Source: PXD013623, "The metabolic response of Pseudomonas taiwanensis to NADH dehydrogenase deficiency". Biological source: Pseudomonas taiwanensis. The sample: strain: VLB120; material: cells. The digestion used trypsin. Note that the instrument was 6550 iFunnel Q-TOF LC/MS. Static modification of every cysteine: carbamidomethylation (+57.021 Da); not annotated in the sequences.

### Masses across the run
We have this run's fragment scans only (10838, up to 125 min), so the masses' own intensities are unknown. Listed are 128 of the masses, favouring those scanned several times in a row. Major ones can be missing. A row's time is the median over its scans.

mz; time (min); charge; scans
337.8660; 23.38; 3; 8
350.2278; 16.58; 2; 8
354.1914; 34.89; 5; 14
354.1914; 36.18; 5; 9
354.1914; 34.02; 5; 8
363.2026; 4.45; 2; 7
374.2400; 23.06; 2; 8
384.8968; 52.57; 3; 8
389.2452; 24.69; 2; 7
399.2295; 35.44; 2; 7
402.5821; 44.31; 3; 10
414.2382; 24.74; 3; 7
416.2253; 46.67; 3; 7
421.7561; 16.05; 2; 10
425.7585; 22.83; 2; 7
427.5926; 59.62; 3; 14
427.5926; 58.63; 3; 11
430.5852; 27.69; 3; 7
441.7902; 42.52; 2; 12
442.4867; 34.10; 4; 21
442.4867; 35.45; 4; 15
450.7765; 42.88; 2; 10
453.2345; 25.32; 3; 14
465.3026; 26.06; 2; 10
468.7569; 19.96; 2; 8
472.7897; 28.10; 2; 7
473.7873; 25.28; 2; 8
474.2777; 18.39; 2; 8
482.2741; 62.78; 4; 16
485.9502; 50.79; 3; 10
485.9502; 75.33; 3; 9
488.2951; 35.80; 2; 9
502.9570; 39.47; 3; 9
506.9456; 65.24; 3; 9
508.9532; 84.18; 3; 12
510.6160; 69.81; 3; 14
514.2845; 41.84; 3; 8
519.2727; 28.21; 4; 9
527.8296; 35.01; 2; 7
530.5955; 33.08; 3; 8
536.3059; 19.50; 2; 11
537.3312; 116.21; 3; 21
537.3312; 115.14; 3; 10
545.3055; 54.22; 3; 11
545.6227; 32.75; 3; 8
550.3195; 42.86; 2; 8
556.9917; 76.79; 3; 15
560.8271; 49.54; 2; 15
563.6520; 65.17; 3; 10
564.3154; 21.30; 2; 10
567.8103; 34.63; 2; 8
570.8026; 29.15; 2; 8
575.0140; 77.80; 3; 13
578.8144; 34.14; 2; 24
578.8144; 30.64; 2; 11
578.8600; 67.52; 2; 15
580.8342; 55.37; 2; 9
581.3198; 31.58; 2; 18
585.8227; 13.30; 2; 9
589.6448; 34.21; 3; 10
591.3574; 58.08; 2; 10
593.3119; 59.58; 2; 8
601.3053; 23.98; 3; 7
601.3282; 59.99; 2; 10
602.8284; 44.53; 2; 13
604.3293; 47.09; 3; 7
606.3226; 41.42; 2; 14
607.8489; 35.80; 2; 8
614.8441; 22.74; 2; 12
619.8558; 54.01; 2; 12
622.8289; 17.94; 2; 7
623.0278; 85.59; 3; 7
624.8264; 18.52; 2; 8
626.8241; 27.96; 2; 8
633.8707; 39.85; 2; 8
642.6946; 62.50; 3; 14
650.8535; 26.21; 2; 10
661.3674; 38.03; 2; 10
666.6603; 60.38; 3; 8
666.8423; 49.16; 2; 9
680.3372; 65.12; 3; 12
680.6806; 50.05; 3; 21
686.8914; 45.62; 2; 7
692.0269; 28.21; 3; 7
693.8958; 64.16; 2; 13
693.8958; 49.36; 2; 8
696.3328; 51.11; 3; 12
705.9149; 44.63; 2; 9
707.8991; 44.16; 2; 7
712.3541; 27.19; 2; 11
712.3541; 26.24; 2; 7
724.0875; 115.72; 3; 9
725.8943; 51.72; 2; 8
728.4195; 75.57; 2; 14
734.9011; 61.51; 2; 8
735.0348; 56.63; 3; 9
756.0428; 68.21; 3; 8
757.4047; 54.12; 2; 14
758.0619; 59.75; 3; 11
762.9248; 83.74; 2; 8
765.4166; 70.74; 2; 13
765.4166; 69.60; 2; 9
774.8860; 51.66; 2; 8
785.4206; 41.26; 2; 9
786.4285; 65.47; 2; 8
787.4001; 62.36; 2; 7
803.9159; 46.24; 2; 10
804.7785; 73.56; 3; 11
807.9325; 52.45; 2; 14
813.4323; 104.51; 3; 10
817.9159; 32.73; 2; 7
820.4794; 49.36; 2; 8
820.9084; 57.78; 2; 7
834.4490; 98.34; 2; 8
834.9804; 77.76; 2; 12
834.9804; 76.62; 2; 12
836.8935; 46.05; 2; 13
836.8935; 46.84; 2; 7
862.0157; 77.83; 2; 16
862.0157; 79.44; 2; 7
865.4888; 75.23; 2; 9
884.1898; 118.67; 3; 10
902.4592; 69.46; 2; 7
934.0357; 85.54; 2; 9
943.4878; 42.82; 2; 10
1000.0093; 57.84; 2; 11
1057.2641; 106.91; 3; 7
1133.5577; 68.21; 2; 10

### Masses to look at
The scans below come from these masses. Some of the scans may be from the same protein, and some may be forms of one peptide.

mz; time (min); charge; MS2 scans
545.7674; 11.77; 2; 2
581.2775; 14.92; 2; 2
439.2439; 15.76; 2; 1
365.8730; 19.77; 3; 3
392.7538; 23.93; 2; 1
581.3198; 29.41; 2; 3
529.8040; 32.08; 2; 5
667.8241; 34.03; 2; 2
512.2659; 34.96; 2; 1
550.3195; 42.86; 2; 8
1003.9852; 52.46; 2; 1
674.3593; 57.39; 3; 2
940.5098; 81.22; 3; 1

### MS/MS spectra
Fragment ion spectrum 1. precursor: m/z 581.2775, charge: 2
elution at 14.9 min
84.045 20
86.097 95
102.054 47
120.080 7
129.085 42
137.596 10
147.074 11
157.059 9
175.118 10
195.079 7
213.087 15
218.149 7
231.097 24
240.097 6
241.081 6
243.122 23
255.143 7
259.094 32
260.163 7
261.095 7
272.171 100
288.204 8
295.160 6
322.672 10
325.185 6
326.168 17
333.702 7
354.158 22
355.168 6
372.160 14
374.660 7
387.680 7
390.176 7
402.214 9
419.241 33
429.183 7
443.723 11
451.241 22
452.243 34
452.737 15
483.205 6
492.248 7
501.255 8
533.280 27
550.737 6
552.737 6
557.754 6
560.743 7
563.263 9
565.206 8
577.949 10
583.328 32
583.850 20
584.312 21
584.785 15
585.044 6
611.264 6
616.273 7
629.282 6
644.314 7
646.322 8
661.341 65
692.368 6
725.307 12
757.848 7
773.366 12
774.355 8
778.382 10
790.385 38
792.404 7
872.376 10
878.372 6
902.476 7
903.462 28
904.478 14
Explained peaks: {"175.118": "y1", "272.171": "y2", "419.241": "y3", "533.280": "y4", "661.341": "y5", "790.385": "y6", "903.462": "y7", "452.243": "y7²⁺", "259.094": "b2", "629.282": "b5", "255.143": "y2-NH3", "402.214": "y3-NH3", "644.314": "y5-NH3", "773.366": "y6-NH3", "443.723": "y7-NH3²⁺", "241.081": "b2-H2O", "483.205": "b4-H2O", "611.264": "b5-H2O", "725.307": "b6-H2O", "872.376": "b7-H2O", "102.054": "a1", "231.097": "a2", "390.176": "int. QNF", "84.045": "E-H2O immonium", "86.097": "L/I immonium", "120.080": "F immonium"}
Putative IDs:
  EELEQNFPR 99%

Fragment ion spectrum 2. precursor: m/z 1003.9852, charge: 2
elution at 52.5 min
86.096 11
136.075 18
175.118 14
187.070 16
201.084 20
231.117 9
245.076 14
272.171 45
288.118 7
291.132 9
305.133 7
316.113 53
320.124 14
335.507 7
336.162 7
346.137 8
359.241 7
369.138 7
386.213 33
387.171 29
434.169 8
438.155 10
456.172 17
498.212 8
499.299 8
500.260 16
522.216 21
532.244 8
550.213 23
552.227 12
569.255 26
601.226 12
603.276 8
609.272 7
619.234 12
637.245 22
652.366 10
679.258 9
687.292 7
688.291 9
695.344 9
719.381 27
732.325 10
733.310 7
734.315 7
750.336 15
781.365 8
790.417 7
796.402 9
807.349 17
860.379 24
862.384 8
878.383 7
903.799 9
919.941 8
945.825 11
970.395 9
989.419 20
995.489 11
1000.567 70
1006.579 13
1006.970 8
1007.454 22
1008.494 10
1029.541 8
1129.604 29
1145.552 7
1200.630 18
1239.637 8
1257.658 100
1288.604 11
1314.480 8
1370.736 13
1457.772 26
Explained peaks: {"175.118": "y1", "272.171": "y2", "386.213": "y3", "499.299": "y4", "719.381": "y6", "790.417": "y7", "1129.604": "y10", "1200.630": "y11", "1257.658": "y12", "1370.736": "y13", "1457.772": "y14", "187.070": "b2", "316.113": "b3", "550.213": "b5", "637.245": "b6", "750.336": "b7", "807.349": "b8", "878.383": "b9", "1288.604": "b13", "1239.637": "y12-H2O", "369.138": "b4-H2O", "619.234": "b6-H2O", "732.325": "b7-H2O", "860.379": "b9-H2O", "989.419": "b10-H2O", "288.118": "a3", "522.216": "a5", "995.489": "precursor-NH3²⁺", "245.076": "int. DE", "86.096": "L/I immonium", "136.075": "Y immonium"}
Putative IDs:
  ADEAYSIGAEPLAGYLNPR 99%

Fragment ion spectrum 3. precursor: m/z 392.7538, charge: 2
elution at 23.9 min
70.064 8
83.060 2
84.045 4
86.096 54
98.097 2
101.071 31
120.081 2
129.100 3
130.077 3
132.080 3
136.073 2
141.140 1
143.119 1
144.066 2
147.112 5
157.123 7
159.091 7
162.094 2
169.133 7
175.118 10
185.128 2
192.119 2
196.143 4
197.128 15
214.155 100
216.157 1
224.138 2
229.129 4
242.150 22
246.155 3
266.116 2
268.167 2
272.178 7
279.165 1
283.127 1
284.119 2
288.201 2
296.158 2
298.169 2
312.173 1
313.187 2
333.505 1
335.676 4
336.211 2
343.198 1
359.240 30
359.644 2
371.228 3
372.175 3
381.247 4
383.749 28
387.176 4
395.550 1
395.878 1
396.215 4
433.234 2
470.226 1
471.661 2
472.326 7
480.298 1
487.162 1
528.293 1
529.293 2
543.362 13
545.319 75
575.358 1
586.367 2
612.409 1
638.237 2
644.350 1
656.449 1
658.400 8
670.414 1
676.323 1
Explained peaks: {"175.118": "y1", "288.201": "y2", "359.240": "y3", "472.326": "y4", "543.362": "y5", "656.449": "y6", "242.150": "b2", "313.187": "b3", "224.138": "b2-H2O", "296.158": "b3-NH3", "101.071": "a1", "214.155": "a2", "383.749": "precursor-H2O²⁺", "185.128": "int. LA", "84.045": "Q-NH3 immonium", "86.096": "L/I immonium"}
Putative IDs:
  QLALAIR 90%

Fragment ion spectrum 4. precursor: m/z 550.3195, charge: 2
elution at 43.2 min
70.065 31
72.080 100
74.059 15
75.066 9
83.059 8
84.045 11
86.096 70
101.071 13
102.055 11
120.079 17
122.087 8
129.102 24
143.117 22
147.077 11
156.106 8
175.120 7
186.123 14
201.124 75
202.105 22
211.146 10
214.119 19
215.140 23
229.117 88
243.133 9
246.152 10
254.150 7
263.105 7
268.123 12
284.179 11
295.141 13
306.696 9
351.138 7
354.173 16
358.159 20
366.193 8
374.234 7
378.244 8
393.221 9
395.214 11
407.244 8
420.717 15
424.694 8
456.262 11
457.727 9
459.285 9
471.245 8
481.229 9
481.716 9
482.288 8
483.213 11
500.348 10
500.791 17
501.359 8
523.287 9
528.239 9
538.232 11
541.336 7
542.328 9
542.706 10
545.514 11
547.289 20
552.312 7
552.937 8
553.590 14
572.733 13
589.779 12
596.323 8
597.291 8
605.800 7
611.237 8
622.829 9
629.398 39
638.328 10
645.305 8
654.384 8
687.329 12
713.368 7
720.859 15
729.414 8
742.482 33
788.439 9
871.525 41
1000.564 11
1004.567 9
Explained peaks: nothing assigned
Putative IDs: no reliable match

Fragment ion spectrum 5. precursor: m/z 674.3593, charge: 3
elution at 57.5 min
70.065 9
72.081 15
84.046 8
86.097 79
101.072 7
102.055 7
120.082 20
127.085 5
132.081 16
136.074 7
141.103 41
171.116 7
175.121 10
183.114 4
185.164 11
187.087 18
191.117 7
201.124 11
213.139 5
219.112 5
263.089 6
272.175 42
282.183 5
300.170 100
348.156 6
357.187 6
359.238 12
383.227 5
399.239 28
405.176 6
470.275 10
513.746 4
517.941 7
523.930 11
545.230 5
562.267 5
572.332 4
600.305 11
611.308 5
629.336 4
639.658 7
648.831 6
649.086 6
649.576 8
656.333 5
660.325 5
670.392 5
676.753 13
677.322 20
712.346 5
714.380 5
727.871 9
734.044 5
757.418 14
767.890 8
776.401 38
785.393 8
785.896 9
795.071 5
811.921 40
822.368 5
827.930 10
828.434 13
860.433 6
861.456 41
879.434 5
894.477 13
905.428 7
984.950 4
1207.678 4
Explained peaks: {"175.121": "y1", "359.238": "y3", "670.392": "y6", "757.418": "y7", "894.477": "y8", "1207.678": "y11", "727.871": "y13²⁺", "776.401": "y14²⁺", "811.921": "y15²⁺", "861.456": "y16²⁺", "300.170": "b2", "399.239": "b3", "470.275": "b4", "767.890": "y14-NH3²⁺", "272.175": "a2", "183.114": "int. SL-H2O", "201.124": "int. SL", "70.065": "P immonium", "72.081": "V immonium", "86.097": "L/I immonium"}
Putative IDs:
  LWVAPSCSLLHSPVDLAR 99%

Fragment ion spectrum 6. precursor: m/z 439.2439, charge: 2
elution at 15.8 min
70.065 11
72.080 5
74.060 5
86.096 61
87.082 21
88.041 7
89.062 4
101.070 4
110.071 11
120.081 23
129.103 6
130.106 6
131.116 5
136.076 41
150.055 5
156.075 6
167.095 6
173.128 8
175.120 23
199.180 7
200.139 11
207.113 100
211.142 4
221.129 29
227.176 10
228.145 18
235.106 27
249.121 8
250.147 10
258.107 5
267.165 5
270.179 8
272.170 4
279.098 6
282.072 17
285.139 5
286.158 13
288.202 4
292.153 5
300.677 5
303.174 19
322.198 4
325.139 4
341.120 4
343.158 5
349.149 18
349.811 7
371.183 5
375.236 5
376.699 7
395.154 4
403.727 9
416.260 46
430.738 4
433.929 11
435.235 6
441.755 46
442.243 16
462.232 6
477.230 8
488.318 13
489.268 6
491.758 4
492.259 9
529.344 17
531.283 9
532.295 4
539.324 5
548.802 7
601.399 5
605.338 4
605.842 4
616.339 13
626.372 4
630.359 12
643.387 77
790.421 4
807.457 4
Explained peaks: {"175.120": "y1", "303.174": "y2", "416.260": "y3", "529.344": "y4", "643.387": "y5", "322.198": "y5²⁺", "403.727": "y6²⁺", "235.106": "b2", "349.149": "b3", "462.232": "b4", "207.113": "a2", "430.738": "precursor-NH3²⁺", "199.180": "int. IL-CO", "227.176": "int. IL", "86.096": "L/I immonium", "101.070": "Q immonium", "136.076": "Y immonium"}
Putative IDs:
  AYNILQR 99%

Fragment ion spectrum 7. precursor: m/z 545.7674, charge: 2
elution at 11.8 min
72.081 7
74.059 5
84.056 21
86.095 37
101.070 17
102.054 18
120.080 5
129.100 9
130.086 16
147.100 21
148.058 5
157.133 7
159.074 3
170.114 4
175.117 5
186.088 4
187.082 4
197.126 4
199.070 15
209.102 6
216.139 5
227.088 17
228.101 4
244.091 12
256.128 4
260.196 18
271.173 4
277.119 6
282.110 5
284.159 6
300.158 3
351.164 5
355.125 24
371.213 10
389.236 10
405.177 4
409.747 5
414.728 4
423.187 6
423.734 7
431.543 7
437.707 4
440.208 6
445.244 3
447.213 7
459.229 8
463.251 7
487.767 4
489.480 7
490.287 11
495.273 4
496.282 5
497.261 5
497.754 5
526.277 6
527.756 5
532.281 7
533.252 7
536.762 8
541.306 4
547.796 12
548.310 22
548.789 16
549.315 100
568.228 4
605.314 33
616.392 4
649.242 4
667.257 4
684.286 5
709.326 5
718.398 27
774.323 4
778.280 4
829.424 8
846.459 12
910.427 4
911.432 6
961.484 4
Explained peaks: {"260.196": "y2", "389.236": "y3", "490.287": "y4", "605.314": "y5", "718.398": "y6", "846.459": "y7", "423.734": "y7²⁺", "961.484": "y8", "130.086": "y1-NH3", "829.424": "y7-NH3", "414.728": "y7-H2O²⁺", "355.125": "b3-H2O", "684.286": "b6-H2O", "102.054": "a1", "536.762": "precursor-H2O²⁺", "74.059": "T immonium", "86.095": "L/I immonium", "101.070": "Q immonium"}
Putative IDs:
  EDQLDTELK 99%

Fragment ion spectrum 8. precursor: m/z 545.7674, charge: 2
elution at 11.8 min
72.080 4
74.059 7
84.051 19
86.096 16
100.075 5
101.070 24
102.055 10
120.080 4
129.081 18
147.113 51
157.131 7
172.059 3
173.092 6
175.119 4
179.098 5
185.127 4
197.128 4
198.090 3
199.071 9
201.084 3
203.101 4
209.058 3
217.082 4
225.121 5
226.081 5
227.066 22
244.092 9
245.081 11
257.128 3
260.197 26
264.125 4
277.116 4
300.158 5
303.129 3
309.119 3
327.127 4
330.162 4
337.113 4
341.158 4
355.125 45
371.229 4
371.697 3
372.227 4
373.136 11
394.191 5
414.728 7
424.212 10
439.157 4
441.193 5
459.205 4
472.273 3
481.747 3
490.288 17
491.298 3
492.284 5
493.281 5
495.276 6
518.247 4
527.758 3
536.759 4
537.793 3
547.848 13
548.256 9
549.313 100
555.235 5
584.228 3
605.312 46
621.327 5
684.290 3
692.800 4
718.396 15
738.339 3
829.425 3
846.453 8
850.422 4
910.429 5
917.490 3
The same precursor as scan 7 and at about the same time. The peaks in common include that scan's y2, y4, y5, y6 and y7.
Explained peaks: {"147.113": "y1", "260.197": "y2", "490.288": "y4", "605.312": "y5", "718.396": "y6", "846.453": "y7", "245.081": "b2", "373.136": "b3", "371.229": "y3-H2O", "472.273": "y4-H2O", "829.425": "y7-NH3", "414.728": "y7-H2O²⁺", "227.066": "b2-H2O", "355.125": "b3-H2O", "584.228": "b5-NH3", "684.290": "b6-H2O", "102.055": "a1", "217.082": "a2", "536.759": "precursor-H2O²⁺", "244.092": "int. DQ", "459.205": "int. LDTE", "74.059": "T immonium", "86.096": "L/I immonium", "101.070": "Q immonium"}
Putative IDs:
  EDQLDTELK 99%

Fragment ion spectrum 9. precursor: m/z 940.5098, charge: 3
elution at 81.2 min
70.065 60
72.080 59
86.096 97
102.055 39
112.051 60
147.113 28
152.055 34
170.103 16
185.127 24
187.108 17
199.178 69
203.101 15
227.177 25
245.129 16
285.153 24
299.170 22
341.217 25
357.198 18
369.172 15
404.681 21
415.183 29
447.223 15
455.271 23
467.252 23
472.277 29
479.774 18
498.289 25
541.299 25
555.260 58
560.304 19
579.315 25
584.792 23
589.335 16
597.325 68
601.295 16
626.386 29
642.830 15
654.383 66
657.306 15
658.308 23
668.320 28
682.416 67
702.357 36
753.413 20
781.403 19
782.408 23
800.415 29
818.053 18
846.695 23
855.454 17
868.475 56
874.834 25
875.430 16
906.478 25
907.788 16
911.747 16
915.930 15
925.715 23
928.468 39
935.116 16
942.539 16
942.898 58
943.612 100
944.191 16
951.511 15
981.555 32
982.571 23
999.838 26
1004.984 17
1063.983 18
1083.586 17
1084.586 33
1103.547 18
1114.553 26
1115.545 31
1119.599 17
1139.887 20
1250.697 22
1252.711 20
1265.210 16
Explained peaks: {"147.113": "y1", "472.277": "y4", "682.416": "y6", "868.475": "y8", "981.555": "y9", "1083.586": "y21²⁺", "185.127": "b2", "498.289": "b5", "654.383": "b7", "951.511": "b10", "1250.697": "b13", "1119.599": "b12-H2O", "626.386": "a7", "341.217": "int. LAGV", "597.325": "int. PAESVL", "70.065": "P immonium", "72.080": "V immonium", "86.096": "L/I immonium", "102.055": "E immonium"}
Putative IDs:
  LAELAGVPAESVLPFSTGVIGEPLPVEK 90%

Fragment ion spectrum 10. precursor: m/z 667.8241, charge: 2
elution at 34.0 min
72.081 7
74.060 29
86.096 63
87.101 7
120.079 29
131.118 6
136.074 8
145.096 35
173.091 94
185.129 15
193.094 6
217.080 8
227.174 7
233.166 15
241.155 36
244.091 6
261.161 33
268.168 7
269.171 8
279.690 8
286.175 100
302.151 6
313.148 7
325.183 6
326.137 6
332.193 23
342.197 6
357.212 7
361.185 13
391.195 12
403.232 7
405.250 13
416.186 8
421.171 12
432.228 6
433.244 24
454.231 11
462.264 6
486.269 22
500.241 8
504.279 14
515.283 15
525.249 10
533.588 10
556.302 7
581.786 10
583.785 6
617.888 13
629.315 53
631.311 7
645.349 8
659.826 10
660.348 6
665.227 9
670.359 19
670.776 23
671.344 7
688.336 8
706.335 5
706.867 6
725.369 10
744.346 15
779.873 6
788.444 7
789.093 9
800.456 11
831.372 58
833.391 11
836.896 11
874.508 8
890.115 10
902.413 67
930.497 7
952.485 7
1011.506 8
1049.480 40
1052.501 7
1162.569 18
Explained peaks: {"629.315": "y5", "744.346": "y6", "831.372": "y7", "416.186": "y7²⁺", "902.413": "y8", "1049.480": "y9", "525.249": "y9²⁺", "1162.569": "y10", "581.786": "y10²⁺", "173.091": "b2", "286.175": "b3", "433.244": "b4", "504.279": "b5", "706.335": "b7", "268.168": "b3-H2O", "486.269": "b5-H2O", "688.336": "b7-H2O", "74.060": "a1", "145.096": "a2", "405.250": "a4", "185.129": "int. AL", "233.166": "int. LF-CO", "261.161": "int. LF", "403.232": "int. ALFA", "421.171": "int. FASD", "86.096": "L/I immonium", "120.079": "F immonium", "87.101": "L/I immonium 13C"}
Putative IDs:
  TALFASDPNWGR 99%

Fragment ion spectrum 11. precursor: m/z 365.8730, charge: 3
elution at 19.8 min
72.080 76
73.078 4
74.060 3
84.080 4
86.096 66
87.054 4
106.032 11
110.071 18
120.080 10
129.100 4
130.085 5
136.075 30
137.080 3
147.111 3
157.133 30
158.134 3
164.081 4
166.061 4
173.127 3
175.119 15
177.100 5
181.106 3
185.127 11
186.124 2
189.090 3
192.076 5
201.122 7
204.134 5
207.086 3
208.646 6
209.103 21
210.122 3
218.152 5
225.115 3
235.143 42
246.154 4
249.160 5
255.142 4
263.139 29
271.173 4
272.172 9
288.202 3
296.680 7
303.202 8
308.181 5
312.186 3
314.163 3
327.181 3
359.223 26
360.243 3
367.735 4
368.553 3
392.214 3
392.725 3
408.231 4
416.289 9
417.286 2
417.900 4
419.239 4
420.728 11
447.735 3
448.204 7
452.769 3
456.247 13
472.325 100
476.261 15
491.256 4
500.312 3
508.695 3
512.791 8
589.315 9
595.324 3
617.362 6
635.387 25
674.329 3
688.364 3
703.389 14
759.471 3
Explained peaks: {"175.119": "y1", "272.172": "y2", "419.239": "y3", "210.122": "y3²⁺", "476.261": "y4", "703.389": "y6", "420.728": "y7²⁺", "456.247": "y8²⁺", "512.791": "y9²⁺", "185.127": "b2", "255.142": "y2-NH3", "447.735": "y8-NH3²⁺", "157.133": "a2", "86.096": "L/I immonium", "87.054": "N immonium", "110.071": "H immonium", "120.080": "F immonium"}
Putative IDs:
  ALAHNLGFPR 99%

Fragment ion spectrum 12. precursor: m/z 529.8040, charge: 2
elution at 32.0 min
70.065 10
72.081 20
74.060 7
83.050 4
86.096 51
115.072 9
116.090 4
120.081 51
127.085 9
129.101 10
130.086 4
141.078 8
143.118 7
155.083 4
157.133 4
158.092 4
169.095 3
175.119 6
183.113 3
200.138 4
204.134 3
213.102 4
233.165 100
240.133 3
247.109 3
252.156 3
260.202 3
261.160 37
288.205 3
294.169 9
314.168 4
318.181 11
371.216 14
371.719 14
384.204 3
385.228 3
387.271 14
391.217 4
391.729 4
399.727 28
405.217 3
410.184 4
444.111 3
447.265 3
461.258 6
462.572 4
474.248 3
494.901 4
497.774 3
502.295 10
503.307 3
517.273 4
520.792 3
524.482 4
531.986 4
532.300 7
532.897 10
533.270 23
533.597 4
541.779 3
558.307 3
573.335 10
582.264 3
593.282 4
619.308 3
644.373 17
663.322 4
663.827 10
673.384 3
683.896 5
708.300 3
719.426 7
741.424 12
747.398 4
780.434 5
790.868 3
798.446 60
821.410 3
Explained peaks: {"175.119": "y1", "288.205": "y2", "387.271": "y3", "502.295": "y4", "573.335": "y5", "644.373": "y6", "741.424": "y7", "371.216": "y7²⁺", "798.446": "y8", "399.727": "y8²⁺", "261.160": "b2", "318.181": "b3", "158.092": "y1-NH3", "780.434": "y8-H2O", "391.217": "y8-NH3²⁺", "447.265": "y9-H2O²⁺", "233.165": "a2", "520.792": "precursor-H2O²⁺", "127.085": "int. GP-CO", "155.083": "int. GP", "169.095": "int. PA", "240.133": "int. PAA", "70.065": "P immonium", "72.081": "V immonium", "86.096": "L/I immonium", "120.081": "F immonium"}
Putative IDs:
  FIGPAADVIR 99%

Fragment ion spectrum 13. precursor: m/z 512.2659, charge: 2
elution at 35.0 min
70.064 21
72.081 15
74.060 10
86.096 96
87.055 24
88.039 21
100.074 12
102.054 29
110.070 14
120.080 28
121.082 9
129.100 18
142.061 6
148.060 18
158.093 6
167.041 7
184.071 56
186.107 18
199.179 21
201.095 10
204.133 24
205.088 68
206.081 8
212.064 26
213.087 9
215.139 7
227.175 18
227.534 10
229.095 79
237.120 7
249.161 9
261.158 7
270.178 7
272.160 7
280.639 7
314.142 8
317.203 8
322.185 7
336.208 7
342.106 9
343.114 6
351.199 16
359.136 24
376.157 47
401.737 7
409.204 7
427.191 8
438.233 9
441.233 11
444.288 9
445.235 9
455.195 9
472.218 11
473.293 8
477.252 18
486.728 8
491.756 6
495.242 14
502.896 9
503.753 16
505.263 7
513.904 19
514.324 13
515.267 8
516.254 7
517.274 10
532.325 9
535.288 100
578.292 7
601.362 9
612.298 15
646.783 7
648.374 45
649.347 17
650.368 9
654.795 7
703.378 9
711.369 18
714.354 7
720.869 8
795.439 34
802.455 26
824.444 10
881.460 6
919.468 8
Explained peaks: {"204.133": "y2", "351.199": "y3", "438.233": "y4", "535.288": "y5", "648.374": "y6", "795.439": "y7", "229.095": "b2", "376.157": "b3", "129.100": "y1-H2O", "517.274": "y5-H2O", "212.064": "b2-NH3", "359.136": "b3-NH3", "472.218": "b4-NH3", "87.055": "a1", "201.095": "a2", "503.753": "precursor-NH3²⁺", "261.158": "int. FL", "70.064": "P immonium", "86.096": "L/I immonium", "120.080": "F immonium"}
Putative IDs:
  NNFLPSFGK 99%

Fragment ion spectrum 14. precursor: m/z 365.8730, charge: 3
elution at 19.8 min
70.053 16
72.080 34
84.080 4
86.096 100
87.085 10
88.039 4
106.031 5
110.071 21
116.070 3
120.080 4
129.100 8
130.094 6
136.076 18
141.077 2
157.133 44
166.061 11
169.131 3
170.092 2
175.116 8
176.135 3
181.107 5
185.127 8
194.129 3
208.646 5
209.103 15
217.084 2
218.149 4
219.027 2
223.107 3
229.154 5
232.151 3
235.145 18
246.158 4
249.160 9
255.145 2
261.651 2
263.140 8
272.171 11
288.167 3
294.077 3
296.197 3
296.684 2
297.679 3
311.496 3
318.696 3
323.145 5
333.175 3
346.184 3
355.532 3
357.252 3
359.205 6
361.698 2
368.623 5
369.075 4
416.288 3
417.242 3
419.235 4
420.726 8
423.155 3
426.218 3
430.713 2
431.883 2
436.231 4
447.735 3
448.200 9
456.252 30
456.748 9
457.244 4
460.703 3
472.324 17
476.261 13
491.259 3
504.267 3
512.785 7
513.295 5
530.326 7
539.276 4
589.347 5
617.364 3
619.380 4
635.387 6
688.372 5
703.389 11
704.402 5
Same precursor as scan 11 and at about the same time. Shared peaks include scan 11's y1, y2, y3, y4, y6, y7²⁺, y8²⁺ and y9²⁺.
Explained peaks: {"175.116": "y1", "272.171": "y2", "419.235": "y3", "476.261": "y4", "589.347": "y5", "703.389": "y6", "420.726": "y7²⁺", "456.252": "y8²⁺", "512.785": "y9²⁺", "185.127": "b2", "255.145": "y2-NH3", "447.735": "y8-NH3²⁺", "504.267": "y9-NH3²⁺", "157.133": "a2", "181.107": "int. AH-CO", "209.103": "int. AH", "323.145": "int. AHN", "436.231": "int. LAHN", "86.096": "L/I immonium", "110.071": "H immonium", "120.080": "F immonium"}
Putative IDs:
  ALAHNLGFPR 99%

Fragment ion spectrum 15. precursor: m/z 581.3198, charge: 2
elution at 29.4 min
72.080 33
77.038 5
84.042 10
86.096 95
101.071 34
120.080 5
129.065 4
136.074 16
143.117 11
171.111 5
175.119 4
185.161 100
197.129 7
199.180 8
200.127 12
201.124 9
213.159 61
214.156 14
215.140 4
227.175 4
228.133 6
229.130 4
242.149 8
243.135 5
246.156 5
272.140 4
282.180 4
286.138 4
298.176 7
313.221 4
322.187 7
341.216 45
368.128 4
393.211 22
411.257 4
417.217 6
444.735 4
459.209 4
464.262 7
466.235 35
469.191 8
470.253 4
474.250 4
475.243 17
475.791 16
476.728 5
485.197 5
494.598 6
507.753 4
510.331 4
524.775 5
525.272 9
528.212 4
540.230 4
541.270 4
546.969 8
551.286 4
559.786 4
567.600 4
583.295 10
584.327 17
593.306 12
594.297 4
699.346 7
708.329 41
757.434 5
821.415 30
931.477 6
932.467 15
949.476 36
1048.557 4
Explained peaks: {"175.119": "y1", "322.187": "y2", "464.262": "y4", "593.306": "y5", "708.329": "y6", "821.415": "y7", "949.476": "y8", "475.243": "y8²⁺", "1048.557": "y9", "524.775": "y9²⁺", "213.159": "b2", "341.216": "b3", "466.235": "y8-H2O²⁺", "185.161": "a2", "313.221": "a3", "214.156": "int. QI-CO", "228.133": "int. VQ", "242.149": "int. QI", "72.080": "V immonium", "86.096": "L/I immonium", "101.071": "Q immonium", "120.080": "F immonium"}
Putative IDs:
  IVQIDEAAFR 90%

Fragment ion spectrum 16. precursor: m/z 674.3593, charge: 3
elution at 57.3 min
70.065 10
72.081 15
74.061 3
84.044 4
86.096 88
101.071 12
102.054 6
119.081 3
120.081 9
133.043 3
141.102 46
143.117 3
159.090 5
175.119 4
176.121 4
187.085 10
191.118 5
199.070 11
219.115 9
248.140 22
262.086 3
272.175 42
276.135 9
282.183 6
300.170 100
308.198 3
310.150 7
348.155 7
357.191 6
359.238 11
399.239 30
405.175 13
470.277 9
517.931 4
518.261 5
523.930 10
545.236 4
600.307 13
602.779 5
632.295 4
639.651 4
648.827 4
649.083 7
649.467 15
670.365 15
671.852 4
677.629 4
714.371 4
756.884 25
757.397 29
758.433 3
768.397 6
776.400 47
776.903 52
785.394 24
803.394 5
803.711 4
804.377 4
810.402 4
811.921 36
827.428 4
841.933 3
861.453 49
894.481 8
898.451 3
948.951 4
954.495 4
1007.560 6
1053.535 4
The same precursor as scan 5 and at about the same time. The peaks in common include scan 5's b3, b4, y1, y3, y8, y14²⁺, y15²⁺ and y16²⁺.
Explained peaks: {"175.119": "y1", "359.238": "y3", "894.481": "y8", "1007.560": "y9", "776.400": "y14²⁺", "811.921": "y15²⁺", "861.453": "y16²⁺", "954.495": "y17²⁺", "300.170": "b2", "399.239": "b3", "470.277": "b4", "803.394": "y15-NH3²⁺", "272.175": "a2", "357.191": "int. WVA", "545.236": "int. PSCSL", "70.065": "P immonium", "72.081": "V immonium", "86.096": "L/I immonium", "133.043": "C(cam) immonium", "159.090": "W immonium", "776.903": "y14²⁺ 13C"}
Putative IDs:
  LWVAPSCSLLHSPVDLAR 90%

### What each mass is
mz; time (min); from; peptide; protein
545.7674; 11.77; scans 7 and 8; EDQLDTELK; metE
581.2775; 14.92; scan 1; EELEQNFPR; Acetyl-CoA carboxylase biotin carboxylase subunit (A0ABR6V6G7)
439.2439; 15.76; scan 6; AYNILQR; metE
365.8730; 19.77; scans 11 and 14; ALAHNLGFPR; metE
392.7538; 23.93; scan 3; QLALAIR; metE
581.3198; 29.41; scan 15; IVQIDEAAFR; metE
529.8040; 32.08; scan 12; FIGPAADVIR; Acetyl-CoA carboxylase biotin carboxylase subunit (A0ABR6V6G7)
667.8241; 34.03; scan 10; TALFASDPNWGR; argJ
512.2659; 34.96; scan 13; NNFLPSFGK; Acetyl-CoA carboxylase biotin carboxylase subunit (A0ABR6V6G7)
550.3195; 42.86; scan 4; unlabelled; -
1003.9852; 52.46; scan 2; ADEAYSIGAEPLAGYLNPR; Acetyl-CoA carboxylase biotin carboxylase subunit (A0ABR6V6G7)
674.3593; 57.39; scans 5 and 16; LWVAPSCSLLHSPVDLAR; metE
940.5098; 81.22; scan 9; LAELAGVPAESVLPFSTGVIGEPLPVEK; argJ

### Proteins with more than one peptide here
- Scans 1, 2, 12 and 13: 4 peptides of Acetyl-CoA carboxylase biotin carboxylase subunit (HU747_10220, A0ABR6V6G7). These scans cover residues 45-63, 101-110, 174-182 and 344-352 of its 471 residues.
- Scans 3, 5, 6, 7, 8, 11, 14, 15 and 16: 6 peptides of 5-methyltetrahydropteroyltriglutamate--homocysteine methyltransferase (metE, A0ABR6VC19). These scans cover residues 2-11, 229-235, 321-347, 584-590 and 603-612 of its 762 residues.
- Scans 9 and 10: 2 peptides of Arginine biosynthesis bifunctional protein ArgJ (argJ, A0A7L9GLL3). These scans cover residues 99-126 and 310-321 of its 405 residues.